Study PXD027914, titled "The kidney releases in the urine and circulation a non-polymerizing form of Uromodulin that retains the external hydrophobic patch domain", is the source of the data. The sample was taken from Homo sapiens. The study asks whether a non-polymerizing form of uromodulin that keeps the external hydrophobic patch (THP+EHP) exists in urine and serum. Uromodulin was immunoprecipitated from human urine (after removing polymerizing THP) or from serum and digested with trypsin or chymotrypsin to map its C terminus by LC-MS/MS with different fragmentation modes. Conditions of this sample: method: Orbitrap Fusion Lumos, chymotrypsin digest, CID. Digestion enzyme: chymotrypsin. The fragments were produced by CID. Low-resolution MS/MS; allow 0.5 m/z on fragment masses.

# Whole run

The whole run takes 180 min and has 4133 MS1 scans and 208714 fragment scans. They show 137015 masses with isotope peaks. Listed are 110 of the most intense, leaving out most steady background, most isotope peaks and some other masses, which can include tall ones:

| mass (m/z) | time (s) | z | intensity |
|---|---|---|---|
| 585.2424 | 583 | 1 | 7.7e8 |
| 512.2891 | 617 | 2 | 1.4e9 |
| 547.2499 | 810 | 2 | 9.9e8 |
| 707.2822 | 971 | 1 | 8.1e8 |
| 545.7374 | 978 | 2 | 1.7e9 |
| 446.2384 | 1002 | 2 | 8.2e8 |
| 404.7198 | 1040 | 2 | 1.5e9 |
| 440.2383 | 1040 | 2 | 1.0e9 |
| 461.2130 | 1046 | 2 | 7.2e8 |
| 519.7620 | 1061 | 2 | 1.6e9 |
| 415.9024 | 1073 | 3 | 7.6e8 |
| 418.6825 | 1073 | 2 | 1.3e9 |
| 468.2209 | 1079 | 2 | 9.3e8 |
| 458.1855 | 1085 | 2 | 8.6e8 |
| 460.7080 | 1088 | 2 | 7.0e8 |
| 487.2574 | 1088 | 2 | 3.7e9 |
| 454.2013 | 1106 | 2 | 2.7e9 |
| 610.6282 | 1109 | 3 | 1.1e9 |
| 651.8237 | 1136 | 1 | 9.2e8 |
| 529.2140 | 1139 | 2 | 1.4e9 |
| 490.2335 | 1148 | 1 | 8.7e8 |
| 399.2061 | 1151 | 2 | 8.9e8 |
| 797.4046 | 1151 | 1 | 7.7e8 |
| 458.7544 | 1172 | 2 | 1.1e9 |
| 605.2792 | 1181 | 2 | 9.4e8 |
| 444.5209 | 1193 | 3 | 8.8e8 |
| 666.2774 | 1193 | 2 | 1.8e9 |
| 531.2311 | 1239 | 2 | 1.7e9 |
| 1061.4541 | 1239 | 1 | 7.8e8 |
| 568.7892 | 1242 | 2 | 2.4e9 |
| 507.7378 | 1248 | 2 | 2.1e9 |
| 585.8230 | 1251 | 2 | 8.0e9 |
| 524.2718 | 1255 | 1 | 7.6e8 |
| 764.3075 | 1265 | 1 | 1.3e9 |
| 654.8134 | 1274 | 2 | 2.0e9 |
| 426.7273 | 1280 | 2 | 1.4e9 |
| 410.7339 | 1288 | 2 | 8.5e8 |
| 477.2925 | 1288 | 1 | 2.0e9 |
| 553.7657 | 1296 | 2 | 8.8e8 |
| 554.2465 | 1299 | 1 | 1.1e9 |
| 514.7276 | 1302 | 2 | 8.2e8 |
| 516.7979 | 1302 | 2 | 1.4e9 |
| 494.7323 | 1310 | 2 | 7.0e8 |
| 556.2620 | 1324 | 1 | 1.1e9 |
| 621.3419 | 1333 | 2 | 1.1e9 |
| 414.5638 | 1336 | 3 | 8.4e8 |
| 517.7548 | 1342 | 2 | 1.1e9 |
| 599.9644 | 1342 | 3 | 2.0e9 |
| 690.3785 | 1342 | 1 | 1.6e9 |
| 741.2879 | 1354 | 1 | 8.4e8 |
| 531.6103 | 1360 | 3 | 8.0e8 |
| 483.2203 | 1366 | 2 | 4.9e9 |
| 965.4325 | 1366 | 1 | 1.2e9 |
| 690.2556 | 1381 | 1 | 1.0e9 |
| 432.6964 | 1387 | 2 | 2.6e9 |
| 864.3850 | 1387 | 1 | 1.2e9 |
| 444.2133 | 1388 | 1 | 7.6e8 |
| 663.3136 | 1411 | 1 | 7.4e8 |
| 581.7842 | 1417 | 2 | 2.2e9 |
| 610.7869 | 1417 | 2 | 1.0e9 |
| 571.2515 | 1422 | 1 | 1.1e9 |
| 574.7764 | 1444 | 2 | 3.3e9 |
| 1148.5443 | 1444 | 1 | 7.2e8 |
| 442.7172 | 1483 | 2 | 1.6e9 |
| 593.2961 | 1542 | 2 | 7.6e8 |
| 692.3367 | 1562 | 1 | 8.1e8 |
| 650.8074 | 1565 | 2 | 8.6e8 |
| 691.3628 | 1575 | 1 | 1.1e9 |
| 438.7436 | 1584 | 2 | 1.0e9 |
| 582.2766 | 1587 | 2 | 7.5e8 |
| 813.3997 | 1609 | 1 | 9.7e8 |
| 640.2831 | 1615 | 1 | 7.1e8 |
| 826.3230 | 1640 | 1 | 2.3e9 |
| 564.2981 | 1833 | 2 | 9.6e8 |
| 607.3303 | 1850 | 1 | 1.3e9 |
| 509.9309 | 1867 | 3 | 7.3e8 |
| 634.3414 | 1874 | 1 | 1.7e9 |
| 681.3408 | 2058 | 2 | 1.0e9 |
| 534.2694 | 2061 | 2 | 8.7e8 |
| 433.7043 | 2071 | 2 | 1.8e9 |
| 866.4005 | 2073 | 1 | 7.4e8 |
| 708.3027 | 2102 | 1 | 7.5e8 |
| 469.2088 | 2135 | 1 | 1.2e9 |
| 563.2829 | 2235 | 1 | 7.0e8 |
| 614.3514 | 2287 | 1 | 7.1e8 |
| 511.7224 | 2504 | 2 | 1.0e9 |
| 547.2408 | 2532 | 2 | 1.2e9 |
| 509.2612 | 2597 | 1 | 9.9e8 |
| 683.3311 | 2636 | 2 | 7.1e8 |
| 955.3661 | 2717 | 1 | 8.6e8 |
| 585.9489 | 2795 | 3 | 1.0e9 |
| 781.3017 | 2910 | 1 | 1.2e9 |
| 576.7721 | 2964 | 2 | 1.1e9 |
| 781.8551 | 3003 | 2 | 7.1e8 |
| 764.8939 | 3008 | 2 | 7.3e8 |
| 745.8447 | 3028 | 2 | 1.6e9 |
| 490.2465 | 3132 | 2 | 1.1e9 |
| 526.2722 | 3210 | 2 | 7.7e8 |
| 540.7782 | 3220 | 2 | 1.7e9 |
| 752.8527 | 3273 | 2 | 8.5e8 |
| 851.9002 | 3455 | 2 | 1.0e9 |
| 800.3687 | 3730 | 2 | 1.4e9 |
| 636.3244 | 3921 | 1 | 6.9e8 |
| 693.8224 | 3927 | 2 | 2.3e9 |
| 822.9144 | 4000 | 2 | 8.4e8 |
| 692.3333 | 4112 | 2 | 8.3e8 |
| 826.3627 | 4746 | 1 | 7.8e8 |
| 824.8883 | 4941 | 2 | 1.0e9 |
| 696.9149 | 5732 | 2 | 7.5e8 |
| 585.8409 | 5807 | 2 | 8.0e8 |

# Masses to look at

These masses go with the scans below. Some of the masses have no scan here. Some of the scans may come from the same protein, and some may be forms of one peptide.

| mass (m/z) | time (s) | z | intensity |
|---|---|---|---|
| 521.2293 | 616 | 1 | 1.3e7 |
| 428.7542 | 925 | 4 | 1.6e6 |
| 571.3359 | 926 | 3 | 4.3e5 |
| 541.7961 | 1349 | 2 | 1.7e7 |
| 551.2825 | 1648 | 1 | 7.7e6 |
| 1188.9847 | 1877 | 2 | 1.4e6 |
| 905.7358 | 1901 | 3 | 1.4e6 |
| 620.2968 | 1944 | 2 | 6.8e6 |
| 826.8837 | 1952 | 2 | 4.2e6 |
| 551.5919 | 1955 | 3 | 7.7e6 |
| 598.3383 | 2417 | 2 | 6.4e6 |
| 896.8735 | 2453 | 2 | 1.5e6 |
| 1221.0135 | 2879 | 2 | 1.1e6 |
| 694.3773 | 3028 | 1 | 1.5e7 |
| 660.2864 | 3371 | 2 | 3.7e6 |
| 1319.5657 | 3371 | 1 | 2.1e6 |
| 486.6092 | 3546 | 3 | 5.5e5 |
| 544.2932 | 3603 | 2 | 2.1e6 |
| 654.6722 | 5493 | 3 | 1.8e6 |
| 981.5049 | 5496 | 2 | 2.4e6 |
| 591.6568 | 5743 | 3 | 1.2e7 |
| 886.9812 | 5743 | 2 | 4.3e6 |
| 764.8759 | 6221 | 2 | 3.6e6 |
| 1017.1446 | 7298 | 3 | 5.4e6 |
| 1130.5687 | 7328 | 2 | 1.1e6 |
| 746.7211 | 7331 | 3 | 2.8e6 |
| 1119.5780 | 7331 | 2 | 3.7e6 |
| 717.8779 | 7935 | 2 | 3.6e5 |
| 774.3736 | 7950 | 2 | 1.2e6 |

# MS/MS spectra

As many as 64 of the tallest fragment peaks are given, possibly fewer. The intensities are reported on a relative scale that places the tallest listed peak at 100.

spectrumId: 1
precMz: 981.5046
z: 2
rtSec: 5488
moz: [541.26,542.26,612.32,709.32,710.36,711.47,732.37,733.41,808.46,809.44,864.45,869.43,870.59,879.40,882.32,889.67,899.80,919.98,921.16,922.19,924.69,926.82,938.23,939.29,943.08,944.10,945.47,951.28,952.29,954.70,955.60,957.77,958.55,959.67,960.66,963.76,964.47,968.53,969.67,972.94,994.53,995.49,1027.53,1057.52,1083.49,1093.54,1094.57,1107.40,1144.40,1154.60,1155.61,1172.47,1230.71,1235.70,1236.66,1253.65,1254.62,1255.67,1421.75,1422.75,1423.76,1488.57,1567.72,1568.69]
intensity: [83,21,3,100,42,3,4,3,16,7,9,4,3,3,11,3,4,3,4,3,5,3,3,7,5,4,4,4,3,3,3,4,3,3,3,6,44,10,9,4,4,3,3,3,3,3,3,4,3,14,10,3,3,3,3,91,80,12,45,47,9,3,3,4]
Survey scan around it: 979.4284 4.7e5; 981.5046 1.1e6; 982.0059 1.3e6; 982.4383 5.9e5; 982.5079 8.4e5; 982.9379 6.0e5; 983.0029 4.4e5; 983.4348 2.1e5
Matched peaks:
541.26	y6
612.32	y7
709.32	y8
808.46	y9
879.40	y10
994.53	y11
1093.54	y12
1567.72	y17
869.43	b9
968.53	b10
1083.49	b11
1154.60	b12
1253.65	b13
1421.75	b15
1235.70	b13-H2O
542.26	y6 M+1
710.36	y8 M+1
809.44	y9 M+1
870.59	b9 M+1
995.49	y11 M+1
1094.57	y12 M+1
1155.61	b12 M+1
1254.62	b13 M+1
1422.75	b15 M+1
Interpretation: VVPVAGSC[Carbamidomethyl]VVDAVPAPGPSPS, probability 90%

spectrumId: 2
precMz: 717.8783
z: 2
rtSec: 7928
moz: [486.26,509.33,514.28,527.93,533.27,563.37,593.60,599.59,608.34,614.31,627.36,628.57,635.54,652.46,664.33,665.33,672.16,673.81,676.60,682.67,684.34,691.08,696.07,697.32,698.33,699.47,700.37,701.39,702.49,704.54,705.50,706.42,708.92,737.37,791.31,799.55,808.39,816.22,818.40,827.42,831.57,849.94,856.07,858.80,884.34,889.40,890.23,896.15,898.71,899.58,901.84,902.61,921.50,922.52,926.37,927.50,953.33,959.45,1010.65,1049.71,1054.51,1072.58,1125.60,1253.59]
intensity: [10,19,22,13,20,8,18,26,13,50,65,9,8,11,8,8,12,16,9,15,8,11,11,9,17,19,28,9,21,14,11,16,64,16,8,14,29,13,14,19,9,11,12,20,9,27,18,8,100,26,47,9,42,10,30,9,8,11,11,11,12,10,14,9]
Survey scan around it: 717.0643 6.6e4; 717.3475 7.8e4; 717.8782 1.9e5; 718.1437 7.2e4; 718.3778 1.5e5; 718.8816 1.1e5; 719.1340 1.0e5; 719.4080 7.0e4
Matched peaks:
509.33	y4
608.34	y5
737.37	y6
808.39	y7
921.50	y8
514.28	b5
627.36	b6
698.33	b7
827.42	b8
1054.51	b10
1125.60	b11
1253.59	b12
791.31	y7-NH3
486.26	a5
708.92	prec-H2O 2+
922.52	y8 M+1
Interpretation: DLDGIIAEVKAQY, probability 99%

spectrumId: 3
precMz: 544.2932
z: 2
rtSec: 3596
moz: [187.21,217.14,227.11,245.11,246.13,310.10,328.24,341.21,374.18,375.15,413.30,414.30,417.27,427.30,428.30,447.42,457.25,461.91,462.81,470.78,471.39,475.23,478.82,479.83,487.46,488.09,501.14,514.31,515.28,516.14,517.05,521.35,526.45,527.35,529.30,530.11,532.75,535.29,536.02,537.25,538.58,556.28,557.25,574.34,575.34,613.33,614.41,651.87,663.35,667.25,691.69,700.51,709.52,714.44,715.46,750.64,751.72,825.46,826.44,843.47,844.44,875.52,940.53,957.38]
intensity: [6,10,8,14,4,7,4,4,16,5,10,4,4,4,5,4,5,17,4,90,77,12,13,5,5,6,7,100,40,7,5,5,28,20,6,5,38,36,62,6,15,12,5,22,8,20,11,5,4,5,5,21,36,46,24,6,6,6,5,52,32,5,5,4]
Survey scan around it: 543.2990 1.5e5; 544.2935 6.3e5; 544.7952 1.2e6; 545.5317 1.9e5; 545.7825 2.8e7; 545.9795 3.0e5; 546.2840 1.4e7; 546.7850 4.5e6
Matched peaks:
417.27	y3
514.31	y4
613.33	y5
714.44	y6
843.47	y7
940.53	y8
470.78	y8 2+
245.11	b2
374.18	b3
475.23	b4
574.34	b5
478.82	b8 2+
825.46	y7-H2O
413.30	y7-H2O 2+
461.91	y8-H2O 2+
227.11	b2-H2O
457.25	b4-H2O
556.28	b5-H2O
217.14	a2
535.29	prec-H2O 2+
375.15	b3 M+1
515.28	y4 M+1
557.25	b5-H2O M+1
575.34	b5 M+1
614.41	y5 M+1
715.46	y6 M+1
844.44	y7 M+1
Interpretation: FPETVPREL, probability 99%

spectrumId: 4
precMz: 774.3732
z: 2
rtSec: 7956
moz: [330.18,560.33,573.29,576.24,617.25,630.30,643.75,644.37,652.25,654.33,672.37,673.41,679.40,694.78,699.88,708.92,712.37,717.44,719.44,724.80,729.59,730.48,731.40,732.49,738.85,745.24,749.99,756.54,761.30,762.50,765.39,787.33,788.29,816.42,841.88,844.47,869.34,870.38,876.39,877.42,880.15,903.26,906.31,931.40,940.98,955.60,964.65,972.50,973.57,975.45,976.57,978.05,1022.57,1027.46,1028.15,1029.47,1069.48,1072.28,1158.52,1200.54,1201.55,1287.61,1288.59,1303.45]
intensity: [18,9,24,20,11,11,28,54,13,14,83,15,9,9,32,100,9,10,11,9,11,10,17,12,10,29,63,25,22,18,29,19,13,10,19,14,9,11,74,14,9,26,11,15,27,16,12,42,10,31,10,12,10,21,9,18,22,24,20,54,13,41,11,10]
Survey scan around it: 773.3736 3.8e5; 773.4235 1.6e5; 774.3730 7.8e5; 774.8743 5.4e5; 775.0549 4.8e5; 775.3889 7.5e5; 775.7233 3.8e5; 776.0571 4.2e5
Matched peaks:
576.24	y4
761.30	y6
876.39	y7
975.45	y8
1200.54	y10
573.29	b5
672.37	b6
787.33	b7
844.47	b8
972.50	b9
1158.52	b10
1287.61	b11
330.18	b3-H2O
654.33	b6-H2O
816.42	a8
765.39	prec-H2O 2+
673.41	b6 M+1
877.42	y7 M+1
973.57	b9 M+1
976.57	y8 M+1
1201.55	y10 M+1
1288.59	b11 M+1
Interpretation: VTFPQVDGQWEEL, probability 99%

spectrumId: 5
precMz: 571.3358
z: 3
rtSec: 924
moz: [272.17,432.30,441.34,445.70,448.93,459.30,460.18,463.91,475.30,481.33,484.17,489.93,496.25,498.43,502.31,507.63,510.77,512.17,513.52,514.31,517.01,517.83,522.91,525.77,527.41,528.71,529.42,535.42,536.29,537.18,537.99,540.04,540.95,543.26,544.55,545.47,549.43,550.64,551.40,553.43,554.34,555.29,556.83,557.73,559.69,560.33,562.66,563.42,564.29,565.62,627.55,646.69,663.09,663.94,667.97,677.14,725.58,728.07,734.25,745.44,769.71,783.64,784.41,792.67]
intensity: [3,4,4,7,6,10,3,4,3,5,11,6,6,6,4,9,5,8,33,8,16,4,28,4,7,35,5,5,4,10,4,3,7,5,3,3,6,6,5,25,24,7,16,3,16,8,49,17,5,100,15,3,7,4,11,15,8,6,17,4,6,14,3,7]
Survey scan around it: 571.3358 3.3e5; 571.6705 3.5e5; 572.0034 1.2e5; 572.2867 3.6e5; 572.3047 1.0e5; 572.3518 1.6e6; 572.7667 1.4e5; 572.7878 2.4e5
Matched peaks:
459.30	y4
745.44	y7
537.18	y11 2+
627.55	b12 2+
677.14	b13 2+
734.25	b14 2+
783.64	b15 2+
522.91	b15 3+
667.97	b13-H2O 2+
565.62	prec-H2O 3+
460.18	y4 M+1
Interpretation: TRKRPGAEATGKVNVK, probability 99%

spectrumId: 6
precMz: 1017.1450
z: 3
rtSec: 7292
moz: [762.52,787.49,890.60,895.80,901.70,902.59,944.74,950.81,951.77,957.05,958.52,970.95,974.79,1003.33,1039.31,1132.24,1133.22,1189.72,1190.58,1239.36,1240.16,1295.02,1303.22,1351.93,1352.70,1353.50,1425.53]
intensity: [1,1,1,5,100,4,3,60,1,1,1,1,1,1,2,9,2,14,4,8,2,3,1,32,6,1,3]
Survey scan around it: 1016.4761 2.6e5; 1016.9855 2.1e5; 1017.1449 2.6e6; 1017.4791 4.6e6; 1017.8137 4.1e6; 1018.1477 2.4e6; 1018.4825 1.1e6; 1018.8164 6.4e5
Matched peaks:
1132.24	y19 2+
1189.72	y20 2+
1239.36	y21 2+
1351.93	y23 2+
901.70	y23 3+
1425.53	y24 2+
950.81	y24 3+
Interpretation: VTFPQVDGQWEELSGLDEEQHSVRTY, probability 90%

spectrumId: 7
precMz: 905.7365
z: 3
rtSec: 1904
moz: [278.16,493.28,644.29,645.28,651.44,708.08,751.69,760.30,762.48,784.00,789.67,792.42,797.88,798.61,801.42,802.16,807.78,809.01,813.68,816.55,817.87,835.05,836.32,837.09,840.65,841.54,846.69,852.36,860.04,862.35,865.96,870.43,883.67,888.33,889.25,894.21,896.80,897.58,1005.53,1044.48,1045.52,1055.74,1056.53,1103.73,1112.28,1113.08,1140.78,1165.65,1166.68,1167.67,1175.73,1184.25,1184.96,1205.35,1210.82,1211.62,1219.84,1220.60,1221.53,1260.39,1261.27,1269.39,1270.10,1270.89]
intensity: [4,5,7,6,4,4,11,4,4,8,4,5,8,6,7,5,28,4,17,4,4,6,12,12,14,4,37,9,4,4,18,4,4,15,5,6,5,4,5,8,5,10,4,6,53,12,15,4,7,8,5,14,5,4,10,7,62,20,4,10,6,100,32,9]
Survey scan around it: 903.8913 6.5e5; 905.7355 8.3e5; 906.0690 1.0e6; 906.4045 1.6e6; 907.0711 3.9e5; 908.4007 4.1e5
Matched peaks:
278.16	y2
493.28	y5
708.08	y14 2+
1044.48	b10
792.42	b15 2+
1055.74	b20 2+
1112.28	b21 2+
1140.78	b22 2+
1184.25	b23 2+
1219.84	b24 2+
813.68	b24 3+
1269.39	b25 2+
846.69	b25 3+
1210.82	b24-H2O 2+
888.33	a9
836.32	y16 2+ or b16 2+
Interpretation: KPLSGEGSC[Carbamidomethyl]QPC[Carbamidomethyl]PANSHSNTIGSAVC[Carbamidomethyl], probability 90%

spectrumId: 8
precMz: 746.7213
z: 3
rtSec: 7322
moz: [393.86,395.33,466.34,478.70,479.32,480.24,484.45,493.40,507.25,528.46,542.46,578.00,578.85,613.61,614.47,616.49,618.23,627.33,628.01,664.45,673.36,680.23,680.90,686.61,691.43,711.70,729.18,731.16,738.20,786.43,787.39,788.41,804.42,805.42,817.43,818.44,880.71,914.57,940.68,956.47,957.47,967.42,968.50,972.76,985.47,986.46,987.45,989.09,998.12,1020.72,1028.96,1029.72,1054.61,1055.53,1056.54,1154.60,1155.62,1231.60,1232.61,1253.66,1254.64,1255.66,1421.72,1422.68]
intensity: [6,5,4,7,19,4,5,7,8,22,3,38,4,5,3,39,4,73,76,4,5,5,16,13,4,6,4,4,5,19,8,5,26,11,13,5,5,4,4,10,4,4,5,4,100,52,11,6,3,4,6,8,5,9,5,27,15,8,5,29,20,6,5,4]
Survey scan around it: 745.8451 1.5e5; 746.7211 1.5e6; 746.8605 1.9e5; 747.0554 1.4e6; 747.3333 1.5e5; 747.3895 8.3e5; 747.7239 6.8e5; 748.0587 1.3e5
Relative to scan 1, this peptide measures about 276.15 Da heavier. The peaks in common include that scan's b10, b12, b13 and b15. Moved by the same mass: that scan's y6 to 817.43 (y8 here), y8 to 985.47 (y10 here).
Matched peaks:
479.32	y4
817.43	y8
985.47	y10
395.33	b4
466.34	b5
968.50	b10
542.46	b11 2+
1154.60	b12
578.00	b12 2+
1253.66	b13
627.33	b13 2+
1421.72	b15
880.71	b19 2+
972.76	b21 2+
1028.96	b22 2+
967.42	y10-H2O
1055.53	a11
480.24	y4 M+1
818.44	y8 M+1
986.46	y10 M+1
1254.64	b13 M+1
1422.68	b15 M+1
Interpretation: VVPVAGSC[Carbamidomethyl]VVDAVPAPGPSPSLY, probability 90%

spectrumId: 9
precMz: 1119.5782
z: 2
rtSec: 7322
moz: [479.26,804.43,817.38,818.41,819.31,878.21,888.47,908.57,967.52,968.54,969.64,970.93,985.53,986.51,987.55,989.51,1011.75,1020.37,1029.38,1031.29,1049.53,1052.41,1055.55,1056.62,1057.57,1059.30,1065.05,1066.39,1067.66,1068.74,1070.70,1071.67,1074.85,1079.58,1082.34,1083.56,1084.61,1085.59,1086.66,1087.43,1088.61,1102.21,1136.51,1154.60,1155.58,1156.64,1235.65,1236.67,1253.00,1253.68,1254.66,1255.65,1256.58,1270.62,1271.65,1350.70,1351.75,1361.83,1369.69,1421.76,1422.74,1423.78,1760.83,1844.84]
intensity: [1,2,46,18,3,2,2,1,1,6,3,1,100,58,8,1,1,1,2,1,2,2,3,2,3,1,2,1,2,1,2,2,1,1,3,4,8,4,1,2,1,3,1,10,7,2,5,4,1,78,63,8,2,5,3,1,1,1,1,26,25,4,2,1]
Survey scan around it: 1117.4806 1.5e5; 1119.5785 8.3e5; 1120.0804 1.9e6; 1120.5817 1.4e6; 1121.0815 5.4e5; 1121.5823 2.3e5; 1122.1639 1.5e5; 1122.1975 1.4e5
Same neutral mass as scan 8, in a different charge state and at about the same time. The peaks in common include that scan's b10, b12, b13, b15, y4, y8 and y10.
Matched peaks:
479.26	y4
817.38	y8
888.47	y9
985.53	y10
1084.61	y11
1270.62	y13
968.54	b10
1083.56	b11
1154.60	b12
1253.68	b13
1350.70	b14
1421.76	b15
1235.65	b13-H2O
1055.55	a11
818.41	y8 M+1
969.64	b10 M+1
986.51	y10 M+1
1085.59	y11 M+1
1254.66	b13 M+1
1271.65	y13 M+1
1422.74	b15 M+1
Interpretation: VVPVAGSC[Carbamidomethyl]VVDAVPAPGPSPSLY, probability 90%

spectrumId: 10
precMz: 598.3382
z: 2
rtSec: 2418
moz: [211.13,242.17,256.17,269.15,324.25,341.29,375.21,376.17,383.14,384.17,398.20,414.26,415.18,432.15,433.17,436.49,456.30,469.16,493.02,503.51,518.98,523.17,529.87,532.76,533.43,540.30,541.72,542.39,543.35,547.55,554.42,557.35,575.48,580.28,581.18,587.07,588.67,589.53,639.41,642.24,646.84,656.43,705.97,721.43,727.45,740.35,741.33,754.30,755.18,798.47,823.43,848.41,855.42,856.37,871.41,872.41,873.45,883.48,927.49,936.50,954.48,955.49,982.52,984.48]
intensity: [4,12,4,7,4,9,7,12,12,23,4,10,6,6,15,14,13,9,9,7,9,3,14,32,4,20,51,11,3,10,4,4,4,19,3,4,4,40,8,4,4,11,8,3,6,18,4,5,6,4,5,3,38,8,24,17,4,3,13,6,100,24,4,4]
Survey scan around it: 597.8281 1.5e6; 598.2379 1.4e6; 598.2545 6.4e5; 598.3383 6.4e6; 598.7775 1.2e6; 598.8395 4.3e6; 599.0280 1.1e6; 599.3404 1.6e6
Matched peaks:
269.15	y2
398.20	y3
469.16	y4
540.30	y5
740.35	y7
855.42	y8
954.48	y9
541.72	y10 2+
242.17	b2
341.29	b3
456.30	b4
557.35	b5
656.43	b6
727.45	b7
798.47	b8
927.49	b9
936.50	y9-H2O
324.25	b3-NH3
532.76	b10 2+ or y10-H2O 2+
639.41	y6 or b6-NH3
589.53	prec-H2O 2+
741.33	y7 M+1
856.37	y8 M+1
955.49	y9 M+1
Interpretation: IKVDTVAAEHL, probability 99%

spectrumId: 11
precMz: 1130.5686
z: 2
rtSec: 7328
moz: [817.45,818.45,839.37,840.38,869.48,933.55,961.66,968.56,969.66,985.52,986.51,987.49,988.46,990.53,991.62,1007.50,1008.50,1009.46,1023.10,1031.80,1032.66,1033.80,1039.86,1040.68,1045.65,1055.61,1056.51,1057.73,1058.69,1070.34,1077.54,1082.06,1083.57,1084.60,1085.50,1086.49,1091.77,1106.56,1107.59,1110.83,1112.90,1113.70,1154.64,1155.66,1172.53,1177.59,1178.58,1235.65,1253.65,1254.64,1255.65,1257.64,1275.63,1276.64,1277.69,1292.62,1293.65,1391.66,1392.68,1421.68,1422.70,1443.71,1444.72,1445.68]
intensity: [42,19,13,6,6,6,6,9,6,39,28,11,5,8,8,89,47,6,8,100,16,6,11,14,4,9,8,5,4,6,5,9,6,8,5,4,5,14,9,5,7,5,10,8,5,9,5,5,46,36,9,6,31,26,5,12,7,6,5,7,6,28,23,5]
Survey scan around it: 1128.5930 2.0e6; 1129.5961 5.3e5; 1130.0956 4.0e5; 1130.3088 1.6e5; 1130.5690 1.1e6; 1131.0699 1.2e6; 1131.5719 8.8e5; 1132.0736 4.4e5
Matched peaks: none
Interpretation: unassigned

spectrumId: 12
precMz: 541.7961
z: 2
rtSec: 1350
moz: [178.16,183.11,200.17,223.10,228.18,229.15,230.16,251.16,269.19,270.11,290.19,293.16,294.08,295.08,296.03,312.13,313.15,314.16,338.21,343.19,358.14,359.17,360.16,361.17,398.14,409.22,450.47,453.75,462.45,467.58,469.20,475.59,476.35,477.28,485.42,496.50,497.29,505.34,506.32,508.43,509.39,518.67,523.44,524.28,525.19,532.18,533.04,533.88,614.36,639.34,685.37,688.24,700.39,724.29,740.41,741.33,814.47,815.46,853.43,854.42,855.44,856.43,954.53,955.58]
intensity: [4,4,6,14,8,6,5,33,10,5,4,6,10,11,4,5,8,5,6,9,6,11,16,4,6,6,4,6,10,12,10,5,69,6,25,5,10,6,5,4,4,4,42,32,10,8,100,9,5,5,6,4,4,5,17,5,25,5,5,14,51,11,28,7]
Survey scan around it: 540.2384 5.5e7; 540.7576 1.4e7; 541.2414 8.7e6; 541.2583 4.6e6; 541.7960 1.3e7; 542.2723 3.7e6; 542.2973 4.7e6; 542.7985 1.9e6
Relative to scan 10, this peptide measures about 113.08 Da lighter. Shared peaks include scan 10's y2, y3, y4, y7, y8 and y9. Moved by the same mass: that scan's b3 to 228.18 (b2 here), b4 to 343.19 (b3 here), b7 to 614.36 (b6 here), b8 to 685.37 (b7 here), b9 to 814.47 (b8 here).
Matched peaks:
269.19	y2
398.14	y3
469.20	y4
639.34	y6
740.41	y7
855.44	y8
954.53	y9
228.18	b2
343.19	b3
614.36	b6
685.37	b7
814.47	b8
476.35	b9 2+
251.16	y2-H2O
200.17	a2
533.04	prec-H2O 2+
741.33	y7 M+1
815.46	b8 M+1
856.43	y8 M+1
955.58	y9 M+1
Interpretation: KVDTVAAEHL, probability 99%

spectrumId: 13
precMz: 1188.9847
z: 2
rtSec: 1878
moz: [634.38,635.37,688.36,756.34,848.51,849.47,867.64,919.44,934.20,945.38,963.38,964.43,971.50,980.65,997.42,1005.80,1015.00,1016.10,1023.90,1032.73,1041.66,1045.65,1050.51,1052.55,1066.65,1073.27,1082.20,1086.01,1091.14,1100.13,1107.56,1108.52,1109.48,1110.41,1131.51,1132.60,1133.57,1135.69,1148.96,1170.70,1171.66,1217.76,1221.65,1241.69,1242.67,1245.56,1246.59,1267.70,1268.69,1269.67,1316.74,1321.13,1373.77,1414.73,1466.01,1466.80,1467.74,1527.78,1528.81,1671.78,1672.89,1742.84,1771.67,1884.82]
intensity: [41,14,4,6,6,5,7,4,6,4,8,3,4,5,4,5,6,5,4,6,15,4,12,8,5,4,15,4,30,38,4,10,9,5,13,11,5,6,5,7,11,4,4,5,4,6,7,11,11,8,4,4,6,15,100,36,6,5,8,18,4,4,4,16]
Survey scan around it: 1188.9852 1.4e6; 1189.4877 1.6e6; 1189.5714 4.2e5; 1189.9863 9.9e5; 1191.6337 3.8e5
Matched peaks:
1045.65	y10
1132.60	y11
1246.59	y12
1414.73	y14
1671.78	y16
980.65	y18 2+
1023.90	y19 2+
1052.55	y20 2+
963.38	b9
1131.51	b11
1245.56	b12
1771.67	b17
1884.82	b18
1050.51	b21 2+
1100.13	b22 2+
688.36	b7-H2O
945.38	b9-H2O
1041.66	b21-H2O 2+
1091.14	b22-H2O 2+
964.43	b9 M+1
1133.57	y11 M+1
1672.89	y16 M+1
Interpretation: SGEGSC[Carbamidomethyl]QPC[Carbamidomethyl]PANSHSNTIGSAVC[Carbamidomethyl], probability 99%

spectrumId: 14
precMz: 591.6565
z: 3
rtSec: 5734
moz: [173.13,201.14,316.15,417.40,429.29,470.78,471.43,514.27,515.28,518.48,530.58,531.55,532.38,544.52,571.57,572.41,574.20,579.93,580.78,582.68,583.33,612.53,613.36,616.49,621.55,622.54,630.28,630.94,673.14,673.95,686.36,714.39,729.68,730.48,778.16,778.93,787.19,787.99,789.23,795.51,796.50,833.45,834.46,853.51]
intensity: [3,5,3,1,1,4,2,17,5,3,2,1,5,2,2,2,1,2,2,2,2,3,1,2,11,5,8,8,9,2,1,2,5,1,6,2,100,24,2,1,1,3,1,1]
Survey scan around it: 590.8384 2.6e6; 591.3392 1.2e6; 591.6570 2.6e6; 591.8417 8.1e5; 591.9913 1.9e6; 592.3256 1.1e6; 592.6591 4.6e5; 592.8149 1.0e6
Matched peaks:
514.27	y4
470.78	y8 2+
673.14	y11 2+
729.68	y12 2+
787.19	y13 2+
201.14	b2
316.15	b3
833.45	b7
530.58	b9 2+
630.28	b11 2+
621.55	b11-H2O 2+
173.13	a2
515.28	y4 M+1
834.46	b7 M+1
Interpretation: TVN[Deamidated]LTRFPETVPREL, probability 99%

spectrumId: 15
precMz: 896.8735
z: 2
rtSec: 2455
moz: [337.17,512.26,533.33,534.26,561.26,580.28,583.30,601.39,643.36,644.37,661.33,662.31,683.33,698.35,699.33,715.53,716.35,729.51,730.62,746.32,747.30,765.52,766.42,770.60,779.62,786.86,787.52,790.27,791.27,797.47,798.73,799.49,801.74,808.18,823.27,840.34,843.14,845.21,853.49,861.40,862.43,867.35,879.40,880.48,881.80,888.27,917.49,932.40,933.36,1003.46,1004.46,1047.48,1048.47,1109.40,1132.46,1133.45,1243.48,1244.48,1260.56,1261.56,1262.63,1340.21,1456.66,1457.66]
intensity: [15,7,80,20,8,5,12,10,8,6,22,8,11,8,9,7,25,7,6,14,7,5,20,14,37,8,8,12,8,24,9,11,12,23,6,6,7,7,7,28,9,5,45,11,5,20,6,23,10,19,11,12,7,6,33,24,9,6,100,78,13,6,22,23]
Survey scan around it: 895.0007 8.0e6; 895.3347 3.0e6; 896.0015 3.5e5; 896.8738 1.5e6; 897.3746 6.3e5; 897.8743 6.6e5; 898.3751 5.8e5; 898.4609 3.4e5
Matched peaks:
337.17	y3
533.33	y5
661.33	y6
790.27	y7
861.40	y8
1047.48	y9
561.26	b4
746.32	b6
932.40	b7
1003.46	b8
1132.46	b9
1260.56	b10
1456.66	b12
779.62	b13 2+
643.36	y6-H2O
1243.48	b10-NH3
534.26	y5 M+1
662.31	y6 M+1
747.30	b6 M+1
862.43	y8 M+1
933.36	b7 M+1
1004.46	b8 M+1
1048.47	y9 M+1
1133.45	b9 M+1
1244.48	b10-NH3 M+1
1261.56	b10 M+1
1457.66	b12 M+1
Interpretation: C[Carbamidomethyl]REDGQWAEQPVTGC[Carbamidomethyl], probability 99%

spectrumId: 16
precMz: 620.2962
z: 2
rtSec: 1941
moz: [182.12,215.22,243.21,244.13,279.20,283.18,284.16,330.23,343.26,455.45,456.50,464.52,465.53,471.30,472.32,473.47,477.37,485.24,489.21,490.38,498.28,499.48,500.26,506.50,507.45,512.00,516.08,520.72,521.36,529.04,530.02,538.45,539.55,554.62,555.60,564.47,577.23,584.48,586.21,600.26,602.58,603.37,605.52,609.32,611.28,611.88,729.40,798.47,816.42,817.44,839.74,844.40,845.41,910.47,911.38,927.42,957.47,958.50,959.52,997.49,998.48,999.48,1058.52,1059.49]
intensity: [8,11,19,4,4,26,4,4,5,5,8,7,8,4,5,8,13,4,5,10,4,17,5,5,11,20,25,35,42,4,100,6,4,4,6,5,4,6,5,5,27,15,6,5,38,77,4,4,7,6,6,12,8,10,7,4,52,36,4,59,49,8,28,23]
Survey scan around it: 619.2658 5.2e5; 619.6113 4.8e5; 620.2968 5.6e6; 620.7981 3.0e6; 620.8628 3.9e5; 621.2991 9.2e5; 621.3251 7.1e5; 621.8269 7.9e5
Matched peaks:
182.12	y1
283.18	y2
910.47	y8
997.49	y9
499.48	y9 2+
243.21	b2
330.23	b3
600.26	b6
729.40	b7
844.40	b8
957.47	b9
1058.52	b10
530.02	b10 2+
490.38	y9-H2O 2+
215.22	a2
816.42	a8
611.28	prec-H2O 2+
845.41	b8 M+1
911.38	y8 M+1
958.50	b9 M+1
1059.49	b10 M+1
Interpretation: LESGGREDLTY, probability 99%

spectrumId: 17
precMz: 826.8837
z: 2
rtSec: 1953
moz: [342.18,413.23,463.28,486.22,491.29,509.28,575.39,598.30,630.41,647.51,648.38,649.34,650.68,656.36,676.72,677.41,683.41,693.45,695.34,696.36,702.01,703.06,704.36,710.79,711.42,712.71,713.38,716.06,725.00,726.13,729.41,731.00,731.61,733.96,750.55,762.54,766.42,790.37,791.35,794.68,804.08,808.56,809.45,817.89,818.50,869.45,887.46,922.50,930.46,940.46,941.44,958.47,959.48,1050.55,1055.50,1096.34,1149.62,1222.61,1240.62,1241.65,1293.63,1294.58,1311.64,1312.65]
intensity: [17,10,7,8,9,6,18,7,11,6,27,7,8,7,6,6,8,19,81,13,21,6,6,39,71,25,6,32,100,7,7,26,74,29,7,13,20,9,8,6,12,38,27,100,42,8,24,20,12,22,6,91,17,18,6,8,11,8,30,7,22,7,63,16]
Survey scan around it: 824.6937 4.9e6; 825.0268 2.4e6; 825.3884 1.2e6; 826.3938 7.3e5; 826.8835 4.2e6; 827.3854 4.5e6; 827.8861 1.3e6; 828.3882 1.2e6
Matched peaks:
342.18	y2
413.23	y3
598.30	y5
695.34	y6
766.42	y7
922.50	y8
1050.55	y9
1149.62	y10
762.54	y13 2+
887.46	b7
958.47	b8
1055.50	b9
1240.62	b11
1311.64	b12
656.36	b12 2+
725.00	b13 2+
677.41	y6-H2O
486.22	b4-H2O
713.38	b6-H2O
869.45	b7-H2O
940.46	b8-H2O
1222.61	b11-H2O
1293.63	b12-H2O
930.46	a8
575.39	y10 2+ or a5
817.89	prec-H2O 2+
696.36	y6 M+1
959.48	b8 M+1
1241.65	b11 M+1
1312.65	b12 M+1
Interpretation: EVC[Carbamidomethyl]DVQRAPGQAHW, probability 99%

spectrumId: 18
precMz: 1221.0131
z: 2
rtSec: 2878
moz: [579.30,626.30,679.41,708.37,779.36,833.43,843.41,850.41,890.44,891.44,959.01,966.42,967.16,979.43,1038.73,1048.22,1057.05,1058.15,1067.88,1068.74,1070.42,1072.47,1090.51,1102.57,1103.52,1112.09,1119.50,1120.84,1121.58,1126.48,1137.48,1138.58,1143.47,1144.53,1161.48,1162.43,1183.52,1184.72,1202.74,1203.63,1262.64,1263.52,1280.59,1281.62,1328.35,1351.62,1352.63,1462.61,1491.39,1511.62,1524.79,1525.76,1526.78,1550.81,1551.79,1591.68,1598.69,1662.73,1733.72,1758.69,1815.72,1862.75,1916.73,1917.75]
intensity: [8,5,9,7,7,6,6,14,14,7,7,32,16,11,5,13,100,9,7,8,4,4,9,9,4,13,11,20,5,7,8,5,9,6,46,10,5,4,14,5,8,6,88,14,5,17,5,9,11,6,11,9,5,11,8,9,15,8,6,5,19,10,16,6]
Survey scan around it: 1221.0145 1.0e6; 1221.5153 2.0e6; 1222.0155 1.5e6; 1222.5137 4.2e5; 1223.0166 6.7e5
Matched peaks:
579.30	y5
708.37	y6
779.36	y7
850.41	y8
979.43	y9
1126.48	y10
1183.52	y11
1280.59	y12
1351.62	y13
1511.62	y14
1598.69	y15
1758.69	y16
1815.72	y17
1916.73	y18
959.01	y18 2+
1057.05	y20 2+
626.30	b6
843.41	b8
1090.51	b10
1161.48	b11
1462.61	b14
1591.68	b15
1662.73	b16
1733.72	b17
1862.75	b18
833.43	y8-NH3
1262.64	y12-H2O
1112.09	y21-H2O 2+
1072.47	b10-H2O
1143.47	b11-H2O
1162.43	b11 M+1
1281.62	y12 M+1
1352.63	y13 M+1
1917.75	y18 M+1
Interpretation: AEQPVTGC[Carbamidomethyl]SC[Carbamidomethyl]APGFEAAEGNTKC[Carbamidomethyl], probability 99%

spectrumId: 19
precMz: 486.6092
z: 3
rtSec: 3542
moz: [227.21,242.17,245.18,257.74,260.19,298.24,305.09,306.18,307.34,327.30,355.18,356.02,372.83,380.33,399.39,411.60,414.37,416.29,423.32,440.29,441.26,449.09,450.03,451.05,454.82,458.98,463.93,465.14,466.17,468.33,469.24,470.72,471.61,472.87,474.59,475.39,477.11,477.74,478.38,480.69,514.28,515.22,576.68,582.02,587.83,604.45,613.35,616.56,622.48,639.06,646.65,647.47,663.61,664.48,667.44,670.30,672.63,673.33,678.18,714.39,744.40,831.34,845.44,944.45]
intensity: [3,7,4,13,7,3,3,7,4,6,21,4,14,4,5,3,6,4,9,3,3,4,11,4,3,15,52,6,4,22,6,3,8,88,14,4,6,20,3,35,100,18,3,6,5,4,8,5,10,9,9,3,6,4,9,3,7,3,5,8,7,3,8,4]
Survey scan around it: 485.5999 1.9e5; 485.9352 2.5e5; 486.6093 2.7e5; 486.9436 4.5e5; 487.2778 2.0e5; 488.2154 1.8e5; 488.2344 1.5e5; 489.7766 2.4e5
Compared with scan 3, the neutral mass is about 370.23 Da heavier. Recurring here: scan 3's y4, y5, y6 and y8 2+. Moved by the same mass: scan 3's b3 to 744.40 (b6 here), b4 to 845.44 (b7 here), b5 to 944.45 (b8 here).
Matched peaks:
514.28	y4
257.74	y4 2+
613.35	y5
714.39	y6
470.72	y8 2+
622.48	y10 2+
744.40	b6
372.83	b6 2+
845.44	b7
423.32	b7 2+
944.45	b8
472.87	b8 2+
463.93	b8-H2O 2+
480.69	prec-H2O 3+
515.22	y4 M+1
Interpretation: LTRFPETVPREL, probability 99%

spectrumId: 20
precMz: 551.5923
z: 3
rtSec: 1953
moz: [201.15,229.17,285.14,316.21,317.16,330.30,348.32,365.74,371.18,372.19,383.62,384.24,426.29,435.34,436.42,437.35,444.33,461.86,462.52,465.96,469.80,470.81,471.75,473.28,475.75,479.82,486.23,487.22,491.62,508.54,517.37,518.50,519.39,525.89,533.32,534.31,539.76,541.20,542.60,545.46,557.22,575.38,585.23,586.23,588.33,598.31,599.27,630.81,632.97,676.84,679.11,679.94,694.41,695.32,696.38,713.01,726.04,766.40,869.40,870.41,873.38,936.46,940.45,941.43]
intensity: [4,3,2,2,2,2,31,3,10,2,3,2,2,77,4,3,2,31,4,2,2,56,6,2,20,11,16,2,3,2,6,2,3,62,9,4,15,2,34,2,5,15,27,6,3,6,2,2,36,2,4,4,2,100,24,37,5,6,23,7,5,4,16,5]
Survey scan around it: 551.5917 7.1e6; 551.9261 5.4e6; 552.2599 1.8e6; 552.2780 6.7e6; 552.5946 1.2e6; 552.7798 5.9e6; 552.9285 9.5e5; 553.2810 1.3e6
Same neutral mass as scan 17, in a different charge state and at about the same time. Shared peaks include that scan's y5, y6 and y7.
Matched peaks:
541.20	y4
598.31	y5
695.32	y6
348.32	y6 2+
766.40	y7
461.86	y8 2+
525.89	y9 2+
575.38	y10 2+
632.97	y11 2+
713.01	y12 2+
475.75	y12 3+
229.17	b2
444.33	b7 2+
479.82	b8 2+
371.18	b3-H2O
486.23	b4-H2O
585.23	b5-H2O
869.40	b7-H2O
435.34	b7-H2O 2+
940.45	b8-H2O
470.81	b8-H2O 2+
201.15	a2
372.19	b3-H2O M+1
487.22	b4-H2O M+1
586.23	b5-H2O M+1
599.27	y5 M+1
696.38	y6 M+1
941.43	b8-H2O M+1
Interpretation: EVC[Carbamidomethyl]DVQRAPGQAHW, probability 99%

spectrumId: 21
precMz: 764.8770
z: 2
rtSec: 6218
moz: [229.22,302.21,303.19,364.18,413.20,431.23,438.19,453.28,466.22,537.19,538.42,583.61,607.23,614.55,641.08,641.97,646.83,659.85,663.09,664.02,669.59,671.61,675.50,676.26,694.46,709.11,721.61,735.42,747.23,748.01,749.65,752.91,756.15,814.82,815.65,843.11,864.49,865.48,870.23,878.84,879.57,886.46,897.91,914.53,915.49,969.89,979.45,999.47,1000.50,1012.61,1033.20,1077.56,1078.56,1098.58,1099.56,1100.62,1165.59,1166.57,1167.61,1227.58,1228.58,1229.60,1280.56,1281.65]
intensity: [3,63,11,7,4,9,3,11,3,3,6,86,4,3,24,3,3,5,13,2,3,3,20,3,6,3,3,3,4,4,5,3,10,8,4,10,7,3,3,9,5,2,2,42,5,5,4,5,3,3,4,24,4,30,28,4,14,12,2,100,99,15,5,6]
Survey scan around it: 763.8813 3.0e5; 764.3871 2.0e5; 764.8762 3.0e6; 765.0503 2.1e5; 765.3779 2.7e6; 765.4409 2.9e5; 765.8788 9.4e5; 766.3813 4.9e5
Matched peaks:
302.21	y2
431.23	y3
914.53	y7
1165.59	y10
583.61	y10 2+
1280.56	y11
641.08	y11 2+
364.18	b3
886.46	b8
999.47	b9
1098.58	b10
1227.58	b11
663.09	b12 2+
413.20	y3-H2O
756.15	prec-H2O 2+
915.49	y7 M+1
1000.50	b9 M+1
1166.57	y10 M+1
Interpretation: TFDPGPRDLVEPW, probability 99%

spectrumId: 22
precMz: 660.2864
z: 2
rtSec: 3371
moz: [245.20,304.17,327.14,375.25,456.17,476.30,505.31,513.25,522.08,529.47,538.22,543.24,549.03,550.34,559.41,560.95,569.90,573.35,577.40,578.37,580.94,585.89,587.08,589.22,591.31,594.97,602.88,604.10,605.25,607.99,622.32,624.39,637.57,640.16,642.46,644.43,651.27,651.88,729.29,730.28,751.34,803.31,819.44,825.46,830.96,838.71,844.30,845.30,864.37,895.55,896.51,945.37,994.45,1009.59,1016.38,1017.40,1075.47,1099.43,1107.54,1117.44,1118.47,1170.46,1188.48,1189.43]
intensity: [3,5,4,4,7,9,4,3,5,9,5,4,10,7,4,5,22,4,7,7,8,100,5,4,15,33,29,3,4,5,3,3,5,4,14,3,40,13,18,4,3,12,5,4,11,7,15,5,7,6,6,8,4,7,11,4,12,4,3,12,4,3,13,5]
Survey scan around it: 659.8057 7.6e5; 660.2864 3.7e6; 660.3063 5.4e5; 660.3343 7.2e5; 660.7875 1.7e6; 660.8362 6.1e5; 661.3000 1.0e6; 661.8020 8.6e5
Matched peaks:
304.17	y3
375.25	y4
476.30	y5
591.31	y6
864.37	y9
327.14	b2
456.17	b3
543.24	b4
729.29	b6
844.30	b7
945.37	b8
1016.38	b9
1117.44	b10
1188.48	b11
573.35	y6-H2O
644.43	y7-H2O
640.16	b5-H2O
1099.43	b10-H2O
1170.46	b11-H2O
651.27	prec-H2O 2+
730.28	b6 M+1
845.30	b7 M+1
1017.40	b9 M+1
1118.47	b10 M+1
1189.43	b11 M+1
Interpretation: YYESDADTATAL, probability 99%

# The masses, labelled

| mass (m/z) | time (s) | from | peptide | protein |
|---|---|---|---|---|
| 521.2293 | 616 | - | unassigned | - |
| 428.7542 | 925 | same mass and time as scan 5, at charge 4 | TRKRPGAEATGKVNVK | EPHB4 |
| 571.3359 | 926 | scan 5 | TRKRPGAEATGKVNVK | EPHB4 |
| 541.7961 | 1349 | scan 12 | KVDTVAAEHL | EPHB4 |
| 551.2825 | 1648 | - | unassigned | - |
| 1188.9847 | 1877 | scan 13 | SGEGSC[Carbamidomethyl]QPC[Carbamidomethyl]PANSHSNTIGSAVC[Carbamidomethyl] | EPHB4 |
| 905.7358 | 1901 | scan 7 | KPLSGEGSC[Carbamidomethyl]QPC[Carbamidomethyl]PANSHSNTIGSAVC[Carbamidomethyl] | EPHB4 |
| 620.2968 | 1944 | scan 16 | LESGGREDLTY | EPHB4 |
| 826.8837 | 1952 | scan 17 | EVC[Carbamidomethyl]DVQRAPGQAHW | EPHB4 |
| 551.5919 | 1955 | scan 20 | EVC[Carbamidomethyl]DVQRAPGQAHW | EPHB4 |
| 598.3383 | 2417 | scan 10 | IKVDTVAAEHL | EPHB4 |
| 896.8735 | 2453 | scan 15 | C[Carbamidomethyl]REDGQWAEQPVTGC[Carbamidomethyl] | EPHB4 |
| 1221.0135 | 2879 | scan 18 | AEQPVTGC[Carbamidomethyl]SC[Carbamidomethyl]APGFEAAEGNTKC[Carbamidomethyl] | EPHB4 |
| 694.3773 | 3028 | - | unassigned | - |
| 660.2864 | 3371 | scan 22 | YYESDADTATAL | EPHB4 |
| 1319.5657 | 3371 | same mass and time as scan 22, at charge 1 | YYESDADTATAL | EPHB4 |
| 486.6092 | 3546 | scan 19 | LTRFPETVPREL | EPHB4 |
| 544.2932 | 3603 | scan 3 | FPETVPREL | EPHB4 |
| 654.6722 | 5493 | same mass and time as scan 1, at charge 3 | VVPVAGSC[Carbamidomethyl]VVDAVPAPGPSPS | EPHB4 |
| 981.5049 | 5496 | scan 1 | VVPVAGSC[Carbamidomethyl]VVDAVPAPGPSPS | EPHB4 |
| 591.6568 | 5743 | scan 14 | TVN[Deamidated]LTRFPETVPREL | EPHB4 |
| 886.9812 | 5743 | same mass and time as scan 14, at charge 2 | TVN[Deamidated]LTRFPETVPREL | EPHB4 |
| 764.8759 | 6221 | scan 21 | TFDPGPRDLVEPW | EPHB4 |
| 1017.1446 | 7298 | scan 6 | VTFPQVDGQWEELSGLDEEQHSVRTY | EPHB4 |
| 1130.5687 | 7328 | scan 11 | unassigned | - |
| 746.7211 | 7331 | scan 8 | VVPVAGSC[Carbamidomethyl]VVDAVPAPGPSPSLY | EPHB4 |
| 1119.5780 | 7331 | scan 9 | VVPVAGSC[Carbamidomethyl]VVDAVPAPGPSPSLY | EPHB4 |
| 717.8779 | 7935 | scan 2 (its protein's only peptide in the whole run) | DLDGIIAEVKAQY | KRT7 (or a close relative) (rests on one peptide) |
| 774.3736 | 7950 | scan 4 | VTFPQVDGQWEEL | EPHB4 |

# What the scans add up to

- Scans 1, 3, 4, 5, 6, 7, 8, 9, 10, 12, 13, 14, 15, 16, 17, 18, 19, 20, 21 and 22: 18 peptides of Ephrin type-B receptor 4 (EPHB4, P54760). These scans cover residues 33-72, 115-126, 136-162, 201-268, 277-302, 347-357 and 378-390 of its 987 residues.